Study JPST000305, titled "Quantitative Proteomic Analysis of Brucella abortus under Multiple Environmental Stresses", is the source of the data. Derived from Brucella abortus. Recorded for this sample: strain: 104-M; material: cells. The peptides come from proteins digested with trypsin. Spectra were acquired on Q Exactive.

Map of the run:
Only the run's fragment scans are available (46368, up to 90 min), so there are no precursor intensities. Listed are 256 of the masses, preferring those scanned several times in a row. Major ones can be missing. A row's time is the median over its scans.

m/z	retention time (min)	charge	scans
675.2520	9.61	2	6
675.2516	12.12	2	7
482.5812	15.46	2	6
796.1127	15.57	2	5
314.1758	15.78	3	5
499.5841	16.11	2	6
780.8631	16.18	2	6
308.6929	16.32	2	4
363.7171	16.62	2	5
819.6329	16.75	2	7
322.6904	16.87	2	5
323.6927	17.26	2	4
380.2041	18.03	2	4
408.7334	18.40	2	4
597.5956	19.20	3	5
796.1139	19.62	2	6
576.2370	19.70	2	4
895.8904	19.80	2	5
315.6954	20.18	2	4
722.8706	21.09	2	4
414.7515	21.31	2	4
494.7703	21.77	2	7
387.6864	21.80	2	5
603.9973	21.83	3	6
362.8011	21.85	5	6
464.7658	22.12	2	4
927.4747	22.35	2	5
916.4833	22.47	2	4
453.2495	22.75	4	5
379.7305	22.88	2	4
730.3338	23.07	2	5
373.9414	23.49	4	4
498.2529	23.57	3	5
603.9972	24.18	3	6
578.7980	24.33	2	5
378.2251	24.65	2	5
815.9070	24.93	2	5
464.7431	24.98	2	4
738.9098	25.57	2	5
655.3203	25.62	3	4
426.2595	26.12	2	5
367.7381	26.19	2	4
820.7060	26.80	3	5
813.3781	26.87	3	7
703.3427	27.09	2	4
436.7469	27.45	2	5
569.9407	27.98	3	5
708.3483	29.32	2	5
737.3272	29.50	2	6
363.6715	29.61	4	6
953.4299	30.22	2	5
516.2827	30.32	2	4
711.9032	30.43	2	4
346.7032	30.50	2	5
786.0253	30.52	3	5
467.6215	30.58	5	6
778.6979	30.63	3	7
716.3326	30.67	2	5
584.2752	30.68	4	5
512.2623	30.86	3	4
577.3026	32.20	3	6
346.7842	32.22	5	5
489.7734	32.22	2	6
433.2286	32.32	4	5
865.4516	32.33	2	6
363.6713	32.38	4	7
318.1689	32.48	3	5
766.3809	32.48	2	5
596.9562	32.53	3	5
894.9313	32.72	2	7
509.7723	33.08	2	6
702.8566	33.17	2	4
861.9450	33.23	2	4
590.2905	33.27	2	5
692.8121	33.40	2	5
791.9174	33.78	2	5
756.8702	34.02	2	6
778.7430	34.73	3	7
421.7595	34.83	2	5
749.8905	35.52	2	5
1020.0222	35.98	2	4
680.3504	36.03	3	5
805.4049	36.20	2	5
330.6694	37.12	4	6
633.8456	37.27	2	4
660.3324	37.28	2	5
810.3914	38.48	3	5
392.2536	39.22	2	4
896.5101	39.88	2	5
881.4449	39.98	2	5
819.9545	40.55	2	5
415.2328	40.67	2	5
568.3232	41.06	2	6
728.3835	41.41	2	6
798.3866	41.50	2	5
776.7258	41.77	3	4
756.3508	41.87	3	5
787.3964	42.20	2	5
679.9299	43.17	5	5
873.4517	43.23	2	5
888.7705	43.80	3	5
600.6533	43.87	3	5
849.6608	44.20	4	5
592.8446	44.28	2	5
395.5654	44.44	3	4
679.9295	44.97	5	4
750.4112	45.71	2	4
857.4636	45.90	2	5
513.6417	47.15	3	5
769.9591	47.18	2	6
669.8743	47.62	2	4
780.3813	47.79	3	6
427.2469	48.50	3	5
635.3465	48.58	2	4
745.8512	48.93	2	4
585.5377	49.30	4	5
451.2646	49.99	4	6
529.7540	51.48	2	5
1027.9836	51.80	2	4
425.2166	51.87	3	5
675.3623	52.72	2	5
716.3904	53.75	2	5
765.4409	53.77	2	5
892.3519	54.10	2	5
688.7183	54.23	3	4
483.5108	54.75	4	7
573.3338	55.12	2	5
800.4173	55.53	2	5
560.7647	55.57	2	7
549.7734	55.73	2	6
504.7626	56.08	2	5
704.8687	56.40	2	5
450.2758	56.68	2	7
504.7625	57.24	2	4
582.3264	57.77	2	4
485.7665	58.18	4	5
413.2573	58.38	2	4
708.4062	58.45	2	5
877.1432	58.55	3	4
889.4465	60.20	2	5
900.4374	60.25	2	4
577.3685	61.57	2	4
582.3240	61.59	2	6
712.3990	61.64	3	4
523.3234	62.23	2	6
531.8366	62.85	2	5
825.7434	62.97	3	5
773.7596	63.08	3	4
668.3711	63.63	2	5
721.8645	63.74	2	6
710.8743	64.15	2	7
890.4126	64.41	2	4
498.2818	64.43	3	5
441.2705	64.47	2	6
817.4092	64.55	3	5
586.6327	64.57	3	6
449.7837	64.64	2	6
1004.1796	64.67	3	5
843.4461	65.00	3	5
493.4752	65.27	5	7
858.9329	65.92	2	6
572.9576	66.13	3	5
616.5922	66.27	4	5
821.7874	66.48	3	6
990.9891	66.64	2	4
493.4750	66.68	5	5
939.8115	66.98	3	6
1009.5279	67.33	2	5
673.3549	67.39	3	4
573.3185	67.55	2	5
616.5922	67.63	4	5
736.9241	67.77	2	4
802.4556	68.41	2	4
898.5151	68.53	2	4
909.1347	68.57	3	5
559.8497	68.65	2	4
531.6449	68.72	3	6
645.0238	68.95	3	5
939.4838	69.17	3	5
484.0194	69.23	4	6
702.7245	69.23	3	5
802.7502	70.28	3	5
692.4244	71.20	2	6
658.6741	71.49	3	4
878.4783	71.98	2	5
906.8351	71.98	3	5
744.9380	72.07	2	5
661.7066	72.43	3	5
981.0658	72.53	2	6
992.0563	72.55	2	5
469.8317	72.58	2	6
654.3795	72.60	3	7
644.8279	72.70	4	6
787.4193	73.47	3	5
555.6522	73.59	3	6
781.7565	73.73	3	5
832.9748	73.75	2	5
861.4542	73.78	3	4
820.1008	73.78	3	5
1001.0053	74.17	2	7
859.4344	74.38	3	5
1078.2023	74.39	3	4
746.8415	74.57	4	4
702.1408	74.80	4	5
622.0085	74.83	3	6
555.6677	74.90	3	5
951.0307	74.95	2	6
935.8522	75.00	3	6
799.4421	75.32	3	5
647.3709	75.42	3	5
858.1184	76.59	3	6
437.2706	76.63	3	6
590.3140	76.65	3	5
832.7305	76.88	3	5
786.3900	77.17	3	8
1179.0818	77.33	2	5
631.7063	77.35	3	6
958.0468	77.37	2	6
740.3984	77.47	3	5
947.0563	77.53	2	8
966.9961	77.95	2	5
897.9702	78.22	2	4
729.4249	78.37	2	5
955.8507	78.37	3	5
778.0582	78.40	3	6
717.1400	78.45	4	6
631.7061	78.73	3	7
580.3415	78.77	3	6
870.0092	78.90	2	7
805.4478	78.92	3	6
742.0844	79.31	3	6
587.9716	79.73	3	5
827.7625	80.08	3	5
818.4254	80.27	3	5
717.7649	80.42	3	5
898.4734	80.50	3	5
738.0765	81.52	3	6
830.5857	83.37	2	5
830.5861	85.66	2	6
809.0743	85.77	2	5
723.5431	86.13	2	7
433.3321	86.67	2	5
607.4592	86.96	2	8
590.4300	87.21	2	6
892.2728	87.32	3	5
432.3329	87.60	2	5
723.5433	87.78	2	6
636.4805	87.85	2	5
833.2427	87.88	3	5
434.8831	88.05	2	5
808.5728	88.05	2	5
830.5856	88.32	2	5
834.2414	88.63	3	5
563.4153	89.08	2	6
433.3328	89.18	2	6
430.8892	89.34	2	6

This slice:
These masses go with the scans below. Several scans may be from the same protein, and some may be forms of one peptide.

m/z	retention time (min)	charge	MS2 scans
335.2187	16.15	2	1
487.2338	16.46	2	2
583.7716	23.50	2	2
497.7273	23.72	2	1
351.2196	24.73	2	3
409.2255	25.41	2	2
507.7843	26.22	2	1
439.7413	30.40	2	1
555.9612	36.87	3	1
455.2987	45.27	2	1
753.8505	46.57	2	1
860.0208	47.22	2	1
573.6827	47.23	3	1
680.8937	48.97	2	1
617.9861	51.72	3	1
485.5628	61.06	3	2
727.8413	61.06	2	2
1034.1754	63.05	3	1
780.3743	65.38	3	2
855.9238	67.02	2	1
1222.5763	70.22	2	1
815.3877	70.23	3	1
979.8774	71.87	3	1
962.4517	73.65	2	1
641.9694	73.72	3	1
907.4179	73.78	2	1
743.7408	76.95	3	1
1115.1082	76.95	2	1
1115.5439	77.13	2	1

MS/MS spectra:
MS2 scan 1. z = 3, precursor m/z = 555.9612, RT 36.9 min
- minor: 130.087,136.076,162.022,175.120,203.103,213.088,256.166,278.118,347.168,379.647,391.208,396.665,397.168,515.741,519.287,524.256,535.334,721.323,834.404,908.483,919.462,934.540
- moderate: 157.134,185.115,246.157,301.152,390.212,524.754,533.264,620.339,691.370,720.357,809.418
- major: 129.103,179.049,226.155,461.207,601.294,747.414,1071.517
Interpreted peaks:
- a2, 157.134
- y1, 175.120
- y2, 246.157
- b3, 256.166
- y5^2+, 301.152
- y5, 601.294
- b9, 934.540
- y9, 1071.517
Ranking:
1) ALANPKPEIMPEEAR (0.85)

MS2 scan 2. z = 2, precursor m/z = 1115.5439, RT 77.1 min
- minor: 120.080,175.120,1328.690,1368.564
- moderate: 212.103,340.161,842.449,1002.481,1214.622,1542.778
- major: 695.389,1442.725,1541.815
Interpreted peaks:
- F immonium, 120.080
- y1, 175.120
- int(PN), 212.103
- int(PNQ), 340.161
- y5, 695.389
- y6, 842.449
- y7, 1002.481
- y9, 1214.622
- y10, 1328.690
- y11, 1442.725
- y12, 1541.815
Ranking:
1) SDFPNQVNNVLC[+57.0215]FPYIFR (0.90)

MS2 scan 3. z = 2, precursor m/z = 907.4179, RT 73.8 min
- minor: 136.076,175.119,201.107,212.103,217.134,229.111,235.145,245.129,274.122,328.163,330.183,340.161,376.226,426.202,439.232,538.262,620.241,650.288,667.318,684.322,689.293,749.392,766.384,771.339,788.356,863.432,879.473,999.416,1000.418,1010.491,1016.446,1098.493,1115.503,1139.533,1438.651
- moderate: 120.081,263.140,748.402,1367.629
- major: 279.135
Interpreted peaks:
- F immonium, 120.081
- Y immonium, 136.076
- int(PN), 212.103
- int(FP-CO), 217.134
- int(FP), 245.129
- int(LC[+57.0215]), 274.122
- y2, 279.135
- int(VNN), 328.163
- int(PNQ), 340.161
- y3, 426.202
- int(PNQV), 439.232
- int(PNQVNN), 667.318
- b6, 689.293
- b7-NH3, 771.339
- b7, 788.356
- b9-NH3, 999.416
- b9-NH3 iso1, 1000.418
- b9, 1016.446
- b10-NH3, 1098.493
- b10, 1115.503
- y11, 1367.629
Ranking:
1) SDFPNQVNNVLC[+57.0215]FPY (0.99)

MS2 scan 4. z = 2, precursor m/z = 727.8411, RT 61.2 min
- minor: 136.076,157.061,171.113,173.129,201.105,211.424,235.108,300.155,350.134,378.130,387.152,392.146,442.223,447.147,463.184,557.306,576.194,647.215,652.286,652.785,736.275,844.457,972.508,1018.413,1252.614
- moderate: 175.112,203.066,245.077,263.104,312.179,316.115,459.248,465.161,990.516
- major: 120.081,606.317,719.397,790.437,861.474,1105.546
Interpreted peaks:
- F immonium, 120.081
- b2, 203.066
- int(DF-CO), 235.108
- int(DE), 245.077
- int(DF), 263.104
- y2, 312.179
- int(DEA), 316.115
- b3, 350.134
- int(DFD), 378.130
- int(DEAA), 387.152
- int(FDE), 392.146
- y3-NH3, 442.223
- b4-H2O, 447.147
- y3, 459.248
- int(FDEA), 463.184
- b4, 465.161
- b5-H2O, 576.194
- y4, 606.317
- y5, 719.397
- b7, 736.275
- y6, 790.437
- y7-NH3, 844.457
- y7, 861.474
- y8-H2O, 972.508
- y8, 990.516
- y9, 1105.546
- y10, 1252.614
Ranking:
1) SDFDEAALFFHR (0.99)

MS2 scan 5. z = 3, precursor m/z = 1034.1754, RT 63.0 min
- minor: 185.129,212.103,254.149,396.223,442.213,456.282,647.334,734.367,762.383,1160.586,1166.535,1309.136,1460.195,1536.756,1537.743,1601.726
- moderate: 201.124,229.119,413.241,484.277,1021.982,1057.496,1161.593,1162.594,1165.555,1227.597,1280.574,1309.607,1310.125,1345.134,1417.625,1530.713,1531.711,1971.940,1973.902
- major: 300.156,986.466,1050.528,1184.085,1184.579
Interpreted peaks:
- int(LA), 185.129
- a2, 201.124
- b2, 229.119
- int(PGV), 254.149
- b3, 300.156
- int(PGVAA), 396.223
- b4, 413.241
- int(APC[+57.0215]L), 442.213
- a5, 456.282
- b5, 484.277
- b6, 647.334
- b7, 734.367
- y18^2+, 986.466
- y19^2+, 1021.982
- y10, 1050.528
- y20^2+, 1057.496
- b23^2+, 1160.586
- y11, 1165.555
- y23^2+, 1184.085
- y23^2+ iso1, 1184.579
- y24^2+, 1227.597
- y12, 1280.574
- y25^2+, 1309.136
- y13, 1417.625
- y14, 1530.713
- y14 iso1, 1531.711
- y15, 1601.726
- y18, 1971.940
Ranking:
1) DLALAYSPGVAAPC[+57.0215]LAIHDDPATAAEYTAR (0.99)

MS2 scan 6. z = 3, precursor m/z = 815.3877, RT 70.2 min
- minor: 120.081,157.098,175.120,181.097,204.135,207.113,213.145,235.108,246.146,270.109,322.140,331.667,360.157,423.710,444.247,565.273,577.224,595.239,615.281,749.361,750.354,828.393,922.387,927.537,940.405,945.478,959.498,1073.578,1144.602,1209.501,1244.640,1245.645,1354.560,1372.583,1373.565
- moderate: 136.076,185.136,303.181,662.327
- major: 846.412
Interpreted peaks:
- F immonium, 120.081
- Y immonium, 136.076
- y1, 175.120
- a2, 207.113
- b2, 235.108
- int(GPD), 270.109
- y2, 303.181
- b3, 322.140
- y5^2+, 331.667
- int(PFD), 360.157
- y7^2+, 423.710
- y4, 565.273
- b6-H2O, 577.224
- b6, 595.239
- int(PTFGPD), 615.281
- y5, 662.327
- y6, 749.361
- y7-H2O, 828.393
- y7, 846.412
- b9-H2O, 922.387
- b9, 940.405
- y8, 959.498
- b12, 1209.501
- b13-H2O, 1354.560
- b13, 1372.583
Ranking:
1) AYSGDTPTFGPDYIIPSPFDQR (0.99)

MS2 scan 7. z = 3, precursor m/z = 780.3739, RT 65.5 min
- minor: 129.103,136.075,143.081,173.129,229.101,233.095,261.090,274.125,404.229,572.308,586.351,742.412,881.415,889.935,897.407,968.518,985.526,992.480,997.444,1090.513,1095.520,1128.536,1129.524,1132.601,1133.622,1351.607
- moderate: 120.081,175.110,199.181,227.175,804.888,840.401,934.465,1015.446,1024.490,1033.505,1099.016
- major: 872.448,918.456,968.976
Interpreted peaks:
- Y immonium, 136.075
- b2, 143.081
- int(ME-CO), 233.095
- int(ME), 261.090
- b3, 274.125
- y13^2+, 804.888
- y14^2+, 840.401
- y15-NH3^2+, 881.415
- y15^2+, 889.935
- y7, 897.407
- y16^2+, 918.456
- y17^2+, 968.976
- y18-H2O^2+, 1024.490
- y18^2+, 1033.505
- y19-NH3^2+, 1090.513
- y19^2+, 1099.016
- y11, 1351.607
Ranking:
1) AAMETGVATRPIEDMEAYLDR (0.90)

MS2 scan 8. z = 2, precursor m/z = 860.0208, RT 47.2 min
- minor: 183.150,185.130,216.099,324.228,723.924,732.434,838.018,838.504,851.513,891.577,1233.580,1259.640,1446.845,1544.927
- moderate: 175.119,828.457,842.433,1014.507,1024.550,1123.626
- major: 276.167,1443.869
Interpreted peaks:
- y1, 175.119
- b2, 185.130
- y2, 276.167
- int(PIL), 324.228
- y13-NH3^2+, 723.924
- y13^2+, 732.434
- y7, 828.457
- precursor-NH3^2+, 851.513
- b9, 891.577
- y9-NH3, 1024.550
- y10-NH3, 1123.626
- b14, 1443.869
- y13-NH3, 1446.845
- b15, 1544.927
Ranking:
1) IAAPILVGRPQVVETR (0.90)

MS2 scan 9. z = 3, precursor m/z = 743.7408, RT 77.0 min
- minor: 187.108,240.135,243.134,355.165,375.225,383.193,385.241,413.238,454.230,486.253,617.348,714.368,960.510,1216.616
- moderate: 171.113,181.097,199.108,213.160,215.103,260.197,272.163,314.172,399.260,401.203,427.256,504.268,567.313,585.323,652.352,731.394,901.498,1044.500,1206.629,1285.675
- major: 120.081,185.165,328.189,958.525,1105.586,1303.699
Interpreted peaks:
- F immonium, 120.081
- int(GI), 171.113
- int(PT-H2O), 181.097
- a2, 185.165
- int(VS), 187.108
- int(PT), 199.108
- b2, 213.160
- int(VD), 215.103
- int(LE), 243.134
- y2, 260.197
- int(SAL), 272.163
- int(VDV), 314.172
- b3, 328.189
- y3, 375.225
- a4, 399.260
- int(DVVS), 401.203
- int(VDVV), 413.238
- b4, 427.256
- y4-H2O, 486.253
- y4, 504.268
- y5, 617.348
- y12^2+, 652.352
- y6-NH3, 714.368
- y6, 731.394
- y8, 901.498
- y9, 958.525
- y10, 1105.586
- y11, 1206.629
- y12-H2O, 1285.675
- y12, 1303.699
Ranking:
1) IVDVVSALEPTFGGINLEDIK (0.99)

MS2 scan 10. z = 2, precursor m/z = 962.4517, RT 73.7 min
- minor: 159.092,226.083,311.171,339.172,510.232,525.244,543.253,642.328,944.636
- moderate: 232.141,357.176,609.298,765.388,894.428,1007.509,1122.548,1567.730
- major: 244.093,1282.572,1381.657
Interpreted peaks:
- W immonium, 159.092
- b2-H2O, 226.083
- y2, 232.141
- b2, 244.093
- b3-H2O, 339.172
- b3, 357.176
- y4, 510.232
- b4-H2O, 525.244
- b4, 543.253
- y5, 609.298
- b5, 642.328
- y7, 765.388
- y8, 894.428
- y9, 1007.509
- y10, 1122.548
- y11, 1282.572
- y12, 1381.657
- y13, 1567.730
Ranking:
1) ENIWVC[+57.0215]DIEGVVYDGR (0.99)

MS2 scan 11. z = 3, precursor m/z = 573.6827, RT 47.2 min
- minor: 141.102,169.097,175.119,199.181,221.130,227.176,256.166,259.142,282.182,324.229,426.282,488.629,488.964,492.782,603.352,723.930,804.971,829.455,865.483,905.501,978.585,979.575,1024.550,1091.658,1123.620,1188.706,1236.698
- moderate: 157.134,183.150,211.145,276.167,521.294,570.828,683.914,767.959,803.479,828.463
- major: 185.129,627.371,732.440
Same neutral mass as scan 8, in a different charge state and at about the same time. Shared peaks include that scan's b2, y1, y2, y7 and y13^2+.
Interpreted peaks:
- int(AP-CO), 141.102
- a2, 157.134
- int(AP), 169.097
- y1, 175.119
- int(PI-CO), 183.150
- b2, 185.129
- int(IL-CO), 199.181
- int(PI), 211.145
- int(IL), 227.176
- b3, 256.166
- y2-NH3, 259.142
- y2, 276.167
- int(API), 282.182
- int(PIL), 324.229
- int(LVGR), 426.282
- y13^3+, 488.629
- y13^3+ iso1, 488.964
- y8^2+, 492.782
- y9^2+, 521.294
- y10^2+, 570.828
- y5, 603.352
- y11^2+, 627.371
- y12^2+, 683.914
- y13-NH3^2+, 723.930
- y13^2+, 732.440
- y14^2+, 767.959
- y15^2+, 803.479
- y7, 828.463
- y9-NH3, 1024.550
- y10-NH3, 1123.620
Ranking:
1) IAAPILVGRPQVVETR (0.99)

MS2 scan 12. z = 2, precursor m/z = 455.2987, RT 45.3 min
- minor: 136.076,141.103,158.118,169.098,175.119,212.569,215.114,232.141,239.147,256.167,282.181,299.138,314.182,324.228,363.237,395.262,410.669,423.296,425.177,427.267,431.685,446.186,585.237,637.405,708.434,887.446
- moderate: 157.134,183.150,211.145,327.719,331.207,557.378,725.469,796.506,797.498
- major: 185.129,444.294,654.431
Compared with scan 11, the neutral mass is about 809.44 Da lighter. Shared peaks include that scan's b2, b3 and y1. Moved by the same mass, divided by the ion's charge: that scan's y13^2+ to 327.719 (y6^2+ here), y14^2+ to 363.237 (y7^2+ here).
Interpreted peaks:
- int(AP-CO), 141.103
- a2, 157.134
- int(AP), 169.098
- y1, 175.119
- int(PI-CO), 183.150
- b2, 185.129
- int(PI), 211.145
- y2-NH3, 215.114
- y2, 232.141
- b3, 256.167
- int(API), 282.181
- y3-NH3, 314.182
- int(PIL), 324.228
- y6^2+, 327.719
- y3, 331.207
- y7^2+, 363.237
- int(PILV), 423.296
- y4-NH3, 427.267
- y4, 444.294
- y5, 557.378
- y6-NH3, 637.405
- y6, 654.431
- y7, 725.469
- y8, 796.506
Ranking:
1) IAAPILVGR (0.99)

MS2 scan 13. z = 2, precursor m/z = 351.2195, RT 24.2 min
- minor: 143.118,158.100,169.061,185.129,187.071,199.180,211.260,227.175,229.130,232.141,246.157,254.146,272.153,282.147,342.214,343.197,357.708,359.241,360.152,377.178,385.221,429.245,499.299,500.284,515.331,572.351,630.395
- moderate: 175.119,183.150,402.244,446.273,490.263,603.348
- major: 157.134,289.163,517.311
Interpreted peaks:
- a2, 157.134
- y1, 175.119
- b2, 185.129
- y2-NH3, 229.130
- y2, 246.157
- precursor-H2O^2+, 342.214
- b4, 343.197
- y3, 359.241
- y4-NH3, 429.245
- y4, 446.273
- y5-H2O, 499.299
- y5-NH3, 500.284
- y5, 517.311
- y6, 630.395
Ranking:
1) AIASLAR (0.60)
2) ALASIAR (0.35)
Likely co-fragmented peptide: EGLIGGR/2 at m/z 351.20, with b2 187.071, y2 232.141, y3 289.163, y4 402.244, y5 515.331, y6 572.351

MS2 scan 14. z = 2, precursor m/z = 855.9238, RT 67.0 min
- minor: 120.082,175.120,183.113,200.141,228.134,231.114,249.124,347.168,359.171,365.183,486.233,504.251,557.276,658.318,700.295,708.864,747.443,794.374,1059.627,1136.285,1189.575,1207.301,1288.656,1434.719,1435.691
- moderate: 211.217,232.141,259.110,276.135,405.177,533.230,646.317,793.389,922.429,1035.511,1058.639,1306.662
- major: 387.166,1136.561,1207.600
Interpreted peaks:
- F immonium, 120.082
- y1, 175.120
- int(QV-CO), 200.141
- int(QV), 228.134
- y2, 232.141
- a2, 249.124
- b2-H2O, 259.110
- int(FQ), 276.135
- y3, 347.168
- b3-H2O, 387.166
- b3, 405.177
- b4-H2O, 486.233
- b4, 504.251
- y5, 533.230
- b5-H2O, 557.276
- y6, 646.317
- b6-H2O, 658.318
- y13-H2O^2+, 708.864
- y7, 793.389
- y8, 922.429
- y9, 1035.511
- y10, 1136.561
- y11-H2O, 1189.575
- y11, 1207.600
- y12-H2O, 1288.656
- y12, 1306.662
- y13, 1434.719
Ranking:
1) EFQVATLEFIGEDGR (0.99)

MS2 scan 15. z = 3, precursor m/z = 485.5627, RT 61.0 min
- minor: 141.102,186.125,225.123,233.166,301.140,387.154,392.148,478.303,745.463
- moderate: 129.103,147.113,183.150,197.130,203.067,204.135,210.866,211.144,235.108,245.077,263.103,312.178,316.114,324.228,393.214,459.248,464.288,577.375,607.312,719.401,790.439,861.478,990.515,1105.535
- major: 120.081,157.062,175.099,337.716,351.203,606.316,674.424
Same neutral mass as scan 4, in a different charge state and at about the same time. The peaks in common include that scan's y2, y3, y4, y5, y6, y7, y8 and y9.
Interpreted peaks:
- F immonium, 120.081
- b2, 203.067
- y2, 312.178
- int(DEA), 316.114
- int(DEAA), 387.154
- int(FDE), 392.148
- y3, 459.248
- y4, 606.316
- y5, 719.401
- y6, 790.439
- y7, 861.478
- y8, 990.515
- y9, 1105.535
Ranking:
1) SDFDEAALFFHR (0.99)

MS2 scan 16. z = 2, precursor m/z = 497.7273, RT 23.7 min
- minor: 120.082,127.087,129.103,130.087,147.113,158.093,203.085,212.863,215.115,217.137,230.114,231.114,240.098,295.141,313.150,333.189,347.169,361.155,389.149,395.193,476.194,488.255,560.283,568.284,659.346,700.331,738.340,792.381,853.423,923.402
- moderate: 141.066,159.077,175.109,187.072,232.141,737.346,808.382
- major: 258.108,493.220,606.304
Interpreted peaks:
- y1-NH3, 158.093
- a2, 159.077
- b2, 187.072
- int(AM), 203.085
- y2-NH3, 215.115
- a3, 230.114
- y2, 232.141
- b3-H2O, 240.098
- b3, 258.108
- y5-NH3^2+, 295.141
- y3, 333.189
- a4, 361.155
- b4, 389.149
- y4-NH3, 476.194
- y4, 493.220
- y5, 606.304
- y6, 737.346
- y7, 808.382
- y8, 923.402
Ranking:
1) ADAMIC[+57.0215]TGR (0.99)

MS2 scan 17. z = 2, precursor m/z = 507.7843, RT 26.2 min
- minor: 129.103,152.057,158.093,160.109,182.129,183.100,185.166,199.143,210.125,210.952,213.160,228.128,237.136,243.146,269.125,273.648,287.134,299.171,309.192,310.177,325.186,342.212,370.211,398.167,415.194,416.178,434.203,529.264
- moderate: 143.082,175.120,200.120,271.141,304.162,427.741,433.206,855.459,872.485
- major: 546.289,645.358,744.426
Interpreted peaks:
- b2, 143.082
- y1-NH3, 158.093
- y1, 175.120
- int(VI-CO), 185.166
- int(VV), 199.143
- int(VI), 213.160
- a3, 243.146
- b3, 271.141
- y4^2+, 273.648
- y2-NH3, 287.134
- int(AQV), 299.171
- y2, 304.162
- a4, 342.212
- b4, 370.211
- y3-H2O, 415.194
- y3-NH3, 416.178
- y7-H2O^2+, 427.741
- y3, 433.206
- y4-NH3, 529.264
- y4, 546.289
- y5, 645.358
- y6, 744.426
- y7-NH3, 855.459
- y7, 872.485
Ranking:
1) AAQVVIEER (0.99)

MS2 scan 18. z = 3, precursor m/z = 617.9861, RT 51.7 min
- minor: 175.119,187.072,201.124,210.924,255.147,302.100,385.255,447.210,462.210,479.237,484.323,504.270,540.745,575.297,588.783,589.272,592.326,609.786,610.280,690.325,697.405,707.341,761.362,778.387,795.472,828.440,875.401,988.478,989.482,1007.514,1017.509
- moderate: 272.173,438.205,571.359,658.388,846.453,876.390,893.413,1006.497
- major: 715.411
Interpreted peaks:
- y1, 175.119
- int(DA), 187.072
- y2-NH3, 255.147
- y2, 272.173
- int(DAD), 302.100
- y3, 385.255
- b9-H2O^2+, 438.205
- b9^2+, 447.210
- b5-NH3, 462.210
- b5, 479.237
- y4, 484.323
- y5, 571.359
- b6-NH3, 575.297
- b12-H2O^2+, 588.783
- b12-NH3^2+, 589.272
- b6, 592.326
- y6, 658.388
- b7-NH3, 690.325
- y7-H2O, 697.405
- b7, 707.341
- y7, 715.411
- b8-NH3, 761.362
- b8, 778.387
- y8-H2O, 828.440
- y8, 846.453
- b9-H2O, 875.401
- b9-NH3, 876.390
- b9, 893.413
- b10-H2O, 988.478
- b10, 1006.497
Ranking:
1) QAAHAIDADLMGSSVLPR (0.99)

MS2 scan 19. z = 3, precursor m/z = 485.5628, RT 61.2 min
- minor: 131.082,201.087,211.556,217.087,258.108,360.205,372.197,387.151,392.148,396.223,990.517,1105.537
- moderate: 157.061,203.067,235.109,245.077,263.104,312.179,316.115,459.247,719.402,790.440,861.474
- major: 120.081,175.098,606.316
The same precursor as scan 15 and at about the same time. Recurring here: that scan's y2, y3, y4, y5, y6, y7, y8 and y9.
Interpreted peaks:
- F immonium, 120.081
- int(EA), 201.087
- b2, 203.067
- int(DF-CO), 235.109
- int(DE), 245.077
- int(DF), 263.104
- y2, 312.179
- int(DEA), 316.115
- y5^2+, 360.205
- int(DEAA), 387.151
- int(FDE), 392.148
- y3, 459.247
- y4, 606.316
- y5, 719.402
- y6, 790.440
- y7, 861.474
- y8, 990.517
- y9, 1105.537
Ranking:
1) SDFDEAALFFHR (0.99)

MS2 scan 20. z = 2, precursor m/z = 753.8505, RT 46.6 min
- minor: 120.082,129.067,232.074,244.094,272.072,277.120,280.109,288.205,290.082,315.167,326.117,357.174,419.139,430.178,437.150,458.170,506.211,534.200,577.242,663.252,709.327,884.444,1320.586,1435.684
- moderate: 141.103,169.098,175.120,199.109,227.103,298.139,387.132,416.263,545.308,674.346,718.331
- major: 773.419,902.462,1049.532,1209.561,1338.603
Interpreted peaks:
- F immonium, 120.082
- a2, 141.103
- b2, 169.098
- y1, 175.120
- int(PE-CO), 199.109
- int(PE), 227.103
- int(EC[+57.0215]-H2O), 272.072
- int(FE), 277.120
- y2, 288.205
- int(EC[+57.0215]), 290.082
- b3, 298.139
- int(PEC[+57.0215]), 387.132
- y3, 416.263
- int(EC[+57.0215]F-H2O), 419.139
- a4, 430.178
- int(EC[+57.0215]F), 437.150
- b4, 458.170
- int(PEC[+57.0215]F), 534.200
- y4, 545.308
- int(PEC[+57.0215]FE), 663.252
- y5, 674.346
- y11-H2O^2+, 709.327
- y11^2+, 718.331
- y6, 773.419
- y7-H2O, 884.444
- y7, 902.462
- y8, 1049.532
- y9, 1209.561
- y10-H2O, 1320.586
- y10, 1338.603
Ranking:
1) APEC[+57.0215]FEVEEQLR (0.99)

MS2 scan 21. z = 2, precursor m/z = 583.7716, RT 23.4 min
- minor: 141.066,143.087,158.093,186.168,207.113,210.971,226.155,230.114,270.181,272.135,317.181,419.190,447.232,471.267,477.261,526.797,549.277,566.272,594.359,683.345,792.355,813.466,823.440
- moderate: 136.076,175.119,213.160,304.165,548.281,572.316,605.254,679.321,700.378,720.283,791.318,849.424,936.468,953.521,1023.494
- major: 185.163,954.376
Interpreted peaks:
- Y immonium, 136.076
- y1-NH3, 158.093
- y1, 175.119
- a2, 185.163
- a2 iso1, 186.168
- b2, 213.160
- y2, 304.165
- y3, 419.190
- y5, 605.254
- y6, 720.283
- y7, 791.318
- y8, 954.376
Ranking:
1) VIYADGEDER (0.99)

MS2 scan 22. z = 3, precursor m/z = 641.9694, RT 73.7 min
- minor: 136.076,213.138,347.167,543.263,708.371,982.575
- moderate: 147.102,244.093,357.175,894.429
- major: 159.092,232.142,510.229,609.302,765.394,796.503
Same neutral mass as scan 10, at another charge and at about the same time. Recurring here: that scan's b2, b3, b4, y2, y4, y5, y7 and y8.
Interpreted peaks:
- Y immonium, 136.076
- W immonium, 159.092
- y2, 232.142
- b2, 244.093
- y3, 347.167
- b3, 357.175
- y4, 510.229
- b4, 543.263
- y5, 609.302
- y6, 708.371
- y7, 765.394
- y8, 894.429
Ranking:
1) ENIWVC[+57.0215]DIEGVVYDGR (0.99)

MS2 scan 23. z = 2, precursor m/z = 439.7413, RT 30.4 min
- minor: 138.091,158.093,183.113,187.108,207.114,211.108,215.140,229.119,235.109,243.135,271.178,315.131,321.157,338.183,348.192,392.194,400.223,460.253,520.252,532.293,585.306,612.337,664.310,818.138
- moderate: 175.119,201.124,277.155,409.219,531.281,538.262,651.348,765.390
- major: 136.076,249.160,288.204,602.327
Interpreted peaks:
- Y immonium, 136.076
- y1-NH3, 158.093
- y1, 175.119
- int(DI-CO), 201.124
- int(YA-CO), 207.114
- int(DI), 229.119
- int(YA), 235.109
- a2, 249.160
- y2-NH3, 271.178
- b2, 277.155
- y2, 288.204
- int(AAGD), 315.131
- b3, 348.192
- y4, 460.253
- y6-NH3, 585.306
- y6, 602.327
- y7, 765.390
Ranking:
1) LYAAGDIR (0.99)

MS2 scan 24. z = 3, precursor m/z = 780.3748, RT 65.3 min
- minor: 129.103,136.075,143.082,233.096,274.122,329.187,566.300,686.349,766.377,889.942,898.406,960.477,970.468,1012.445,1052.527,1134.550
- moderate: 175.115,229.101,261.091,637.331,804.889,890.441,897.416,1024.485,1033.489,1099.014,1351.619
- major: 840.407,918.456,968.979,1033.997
The same precursor as scan 7 and at about the same time. The peaks in common include scan 7's y11, y13^2+, y14^2+, y15^2+, y16^2+, y17^2+, y18^2+ and y19^2+.
Interpreted peaks:
- Y immonium, 136.075
- b2, 143.082
- int(ME-CO), 233.096
- int(ME), 261.091
- b3, 274.122
- y4, 566.300
- y5, 637.331
- y6, 766.377
- y13^2+, 804.889
- y14^2+, 840.407
- y15^2+, 889.942
- y7, 897.416
- y16^2+, 918.456
- y17-NH3^2+, 960.477
- y17^2+, 968.979
- b10-H2O, 970.468
- y8, 1012.445
- y18-H2O^2+, 1024.485
- y18^2+, 1033.489
- y18^2+ iso1, 1033.997
- y19^2+, 1099.014
- y20^2+, 1134.550
- y11, 1351.619
Ranking:
1) AAMETGVATRPIEDMEAYLDR (0.99)

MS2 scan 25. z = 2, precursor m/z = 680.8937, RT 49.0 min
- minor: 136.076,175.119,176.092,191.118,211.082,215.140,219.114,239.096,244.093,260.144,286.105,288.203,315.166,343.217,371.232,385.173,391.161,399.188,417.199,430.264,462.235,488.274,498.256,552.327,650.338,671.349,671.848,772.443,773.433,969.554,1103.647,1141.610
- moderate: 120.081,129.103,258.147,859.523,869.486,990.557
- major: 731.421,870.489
Interpreted peaks:
- F immonium, 120.081
- y1, 175.119
- int(FA-CO), 191.118
- int(FA), 219.114
- b3, 258.147
- int(MK), 260.144
- b4, 371.232
- y8^2+, 430.264
- y10^2+, 552.327
- y7, 731.421
- y8, 859.523
- y9, 990.557
- y10, 1103.647
Ranking:
1) SGLIMKPVFAAAR (0.90)

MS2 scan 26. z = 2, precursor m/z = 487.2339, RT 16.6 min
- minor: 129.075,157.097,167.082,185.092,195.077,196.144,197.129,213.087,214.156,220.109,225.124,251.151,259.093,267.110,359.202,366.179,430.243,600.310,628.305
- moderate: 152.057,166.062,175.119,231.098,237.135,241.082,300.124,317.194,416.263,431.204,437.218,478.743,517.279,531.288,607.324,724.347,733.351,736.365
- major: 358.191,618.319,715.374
Interpreted peaks:
- int(PS-CO), 157.097
- int(PS-H2O), 167.082
- y1, 175.119
- int(PS), 185.092
- a2, 231.098
- b2-H2O, 241.082
- b2, 259.093
- y3, 317.194
- y7^2+, 358.191
- y4, 416.263
- y5, 531.288
- y6-H2O, 600.310
- y6, 618.319
- y7, 715.374
Ranking:
1) EEPSDVAAR (0.99)

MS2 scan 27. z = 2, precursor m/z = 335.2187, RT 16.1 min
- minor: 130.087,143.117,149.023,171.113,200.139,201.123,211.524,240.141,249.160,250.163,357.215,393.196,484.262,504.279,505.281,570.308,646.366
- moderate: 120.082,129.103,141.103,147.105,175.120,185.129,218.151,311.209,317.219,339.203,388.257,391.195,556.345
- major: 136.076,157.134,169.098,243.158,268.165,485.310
Interpreted peaks:
- y1-H2O, 129.103
- y1-NH3, 130.087
- int(AP-CO), 141.103
- int(AV-CO), 143.117
- a2, 157.134
- int(AP), 169.098
- int(AV), 171.113
- b2, 185.129
- y2-H2O, 200.139
- y2-NH3, 201.123
- y2, 218.151
- y5^2+, 243.158
- int(PAV), 268.165
- y3, 317.219
- int(APAV), 339.203
- y4, 388.257
- y5, 485.310
- y6, 556.345
Ranking:
1) IAPAVAK (0.99)

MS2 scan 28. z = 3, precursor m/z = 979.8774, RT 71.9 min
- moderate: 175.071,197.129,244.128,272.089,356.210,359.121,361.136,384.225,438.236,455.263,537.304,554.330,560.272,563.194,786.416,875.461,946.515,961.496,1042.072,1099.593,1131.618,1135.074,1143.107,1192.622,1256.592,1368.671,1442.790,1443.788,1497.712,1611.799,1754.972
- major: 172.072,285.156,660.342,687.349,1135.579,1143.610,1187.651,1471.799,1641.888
Interpreted peaks:
- b2, 172.072
- int(PV), 197.129
- b3, 285.156
- int(SN[+0.9840]GT), 361.136
- b4, 384.225
- y8^2+, 438.236
- b5, 455.263
- b6-NH3, 537.304
- b6, 554.330
- y6, 660.342
- y8, 875.461
- y9, 946.515
- y22^2+, 1042.072
- y23^2+, 1099.593
- y24^2+, 1143.107
- y24^2+ iso1, 1143.610
- y12, 1187.651
- y15, 1471.799
- y17, 1641.888
- y18, 1754.972
Ranking:
1) GNLVAVVSN[+0.9840]GTAVLGLGNIGALASKPVMEGK (0.98)

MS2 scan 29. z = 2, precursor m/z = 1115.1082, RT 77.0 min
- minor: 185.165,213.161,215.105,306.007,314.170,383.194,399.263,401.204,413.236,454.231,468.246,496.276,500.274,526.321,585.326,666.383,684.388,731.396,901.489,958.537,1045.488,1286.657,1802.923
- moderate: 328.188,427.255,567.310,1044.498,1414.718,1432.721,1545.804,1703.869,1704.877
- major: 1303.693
Same neutral mass as scan 9, in a different charge state and at about the same time. Shared peaks include scan 9's b2, b3, b4, y6, y8, y9 and y12.
Interpreted peaks:
- a2, 185.165
- b2, 213.161
- int(VDV), 314.170
- b3, 328.188
- int(DVVS), 401.204
- int(VDVV), 413.236
- b4, 427.255
- b5, 526.321
- b7-H2O, 666.383
- b7, 684.388
- y6, 731.396
- y8, 901.489
- y9, 958.537
- y12-NH3, 1286.657
- y12, 1303.693
- y13-H2O, 1414.718
- y13, 1432.721
- y14, 1545.804
- y16, 1703.869
- y16 iso1, 1704.877
- y17, 1802.923
Ranking:
1) IVDVVSALEPTFGGINLEDIK (0.99)

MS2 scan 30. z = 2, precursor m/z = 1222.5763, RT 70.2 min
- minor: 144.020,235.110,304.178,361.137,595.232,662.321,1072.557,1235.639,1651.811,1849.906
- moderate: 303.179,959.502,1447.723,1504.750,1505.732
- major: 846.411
Same neutral mass as scan 6, at another charge and at about the same time. The peaks in common include scan 6's b2, b6, y2, y5, y7 and y8.
Interpreted peaks:
- b2, 235.110
- y2, 303.179
- int(SGDT), 361.137
- b6, 595.232
- y5, 662.321
- y7, 846.411
- y8, 959.502
- y9, 1072.557
- y10, 1235.639
- y12, 1447.723
- y13, 1504.750
- y14, 1651.811
- y16, 1849.906
Ranking:
1) AYSGDTPTFGPDYIIPSPFDQR (0.99)

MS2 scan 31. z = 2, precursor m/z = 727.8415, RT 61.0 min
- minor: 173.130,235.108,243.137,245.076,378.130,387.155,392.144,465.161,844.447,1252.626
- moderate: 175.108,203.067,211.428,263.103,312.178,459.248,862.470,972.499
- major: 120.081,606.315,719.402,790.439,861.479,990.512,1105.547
The same precursor as scan 4 and at about the same time. The peaks in common include scan 4's y3, y4, y5, y6, y7, y8, y9 and y10.
Interpreted peaks:
- F immonium, 120.081
- b2, 203.067
- int(DF-CO), 235.108
- int(DE), 245.076
- int(DF), 263.103
- y2, 312.178
- int(DFD), 378.130
- int(DEAA), 387.155
- int(FDE), 392.144
- y3, 459.248
- b4, 465.161
- y4, 606.315
- y5, 719.402
- y6, 790.439
- y7-NH3, 844.447
- y7, 861.479
- y8-H2O, 972.499
- y8, 990.512
- y9, 1105.547
- y10, 1252.626
Ranking:
1) SDFDEAALFFHR (0.99)

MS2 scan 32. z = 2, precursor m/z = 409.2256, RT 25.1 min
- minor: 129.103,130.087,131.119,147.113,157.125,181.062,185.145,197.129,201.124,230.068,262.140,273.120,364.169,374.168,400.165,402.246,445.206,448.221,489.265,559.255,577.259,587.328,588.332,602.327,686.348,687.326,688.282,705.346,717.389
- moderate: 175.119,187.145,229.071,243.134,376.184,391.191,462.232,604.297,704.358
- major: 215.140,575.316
Interpreted peaks:
- y1, 175.119
- a2, 215.140
- b2, 243.134
- y2-NH3, 273.120
- y3-NH3, 374.168
- y3, 391.191
- y4-NH3, 445.206
- y4, 462.232
- y5, 575.316
- y6-H2O, 686.348
- y6-NH3, 687.326
- y6, 704.358
Ranking:
1) LEIATDR (0.99)

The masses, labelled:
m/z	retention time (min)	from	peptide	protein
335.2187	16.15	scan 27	IAPAVAK	maeB
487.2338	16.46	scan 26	EEPSDVAAR	maeB
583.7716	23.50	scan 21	VIYADGEDER	maeB
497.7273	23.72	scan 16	ADAMIC[+57.0215]TGR	maeB
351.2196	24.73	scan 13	AIASLAR (I or L uncertain)	maeB
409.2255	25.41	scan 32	LEIATDR	gltD
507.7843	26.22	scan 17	AAQVVIEER	maeB
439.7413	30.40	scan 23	LYAAGDIR	gltD
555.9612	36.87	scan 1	ALANPKPEIMPEEAR	maeB
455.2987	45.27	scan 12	IAAPILVGR	maeB
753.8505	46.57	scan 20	APEC[+57.0215]FEVEEQLR	maeB
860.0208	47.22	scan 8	IAAPILVGRPQVVETR	maeB
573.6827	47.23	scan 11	IAAPILVGRPQVVETR	maeB
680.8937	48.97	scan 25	SGLIMKPVFAAAR	maeB
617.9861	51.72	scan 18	QAAHAIDADLMGSSVLPR	gltD
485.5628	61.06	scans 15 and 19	SDFDEAALFFHR	maeB
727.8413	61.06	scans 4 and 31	SDFDEAALFFHR	maeB
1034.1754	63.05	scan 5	DLALAYSPGVAAPC[+57.0215]LAIHDDPATAAEYTAR	maeB
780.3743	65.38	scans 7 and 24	AAMETGVATRPIEDMEAYLDR	maeB
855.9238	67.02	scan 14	EFQVATLEFIGEDGR	gltD
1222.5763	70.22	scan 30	AYSGDTPTFGPDYIIPSPFDQR	maeB
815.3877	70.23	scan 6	AYSGDTPTFGPDYIIPSPFDQR	maeB
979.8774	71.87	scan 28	GNLVAVVSN[+0.9840]GTAVLGLGNIGALASKPVMEGK	maeB
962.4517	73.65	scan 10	ENIWVC[+57.0215]DIEGVVYDGR	maeB
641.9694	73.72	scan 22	ENIWVC[+57.0215]DIEGVVYDGR	maeB
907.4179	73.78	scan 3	SDFPNQVNNVLC[+57.0215]FPY	maeB
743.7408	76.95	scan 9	IVDVVSALEPTFGGINLEDIK	maeB
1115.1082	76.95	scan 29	IVDVVSALEPTFGGINLEDIK	maeB
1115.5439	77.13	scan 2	SDFPNQVNNVLC[+57.0215]FPYIFR	maeB

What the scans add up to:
- Scans 1, 2, 3, 4, 5, 6, 7, 8, 9, 10, 11, 12, 13, 15, 16, 17, 19, 20, 21, 22, 24, 25, 26, 27, 28, 29, 30 and 31: 20 peptides of MaeB, NADP-dependent malic enzyme (maeB, Q57DB2). These scans cover residues 12-23, 43-103, 128-160, 223-238, 293-307, 311-337, 358-395, 400-427, 435-447, 455-464 and 468-492 of its 774 residues.
- Scans 14, 18, 23 and 32: 4 peptides of GltD, glutamate synthase, small subunit (gltD, Q57A28). These scans cover residues 355-369, 419-425, 445-452 and 467-484 of its 484 residues.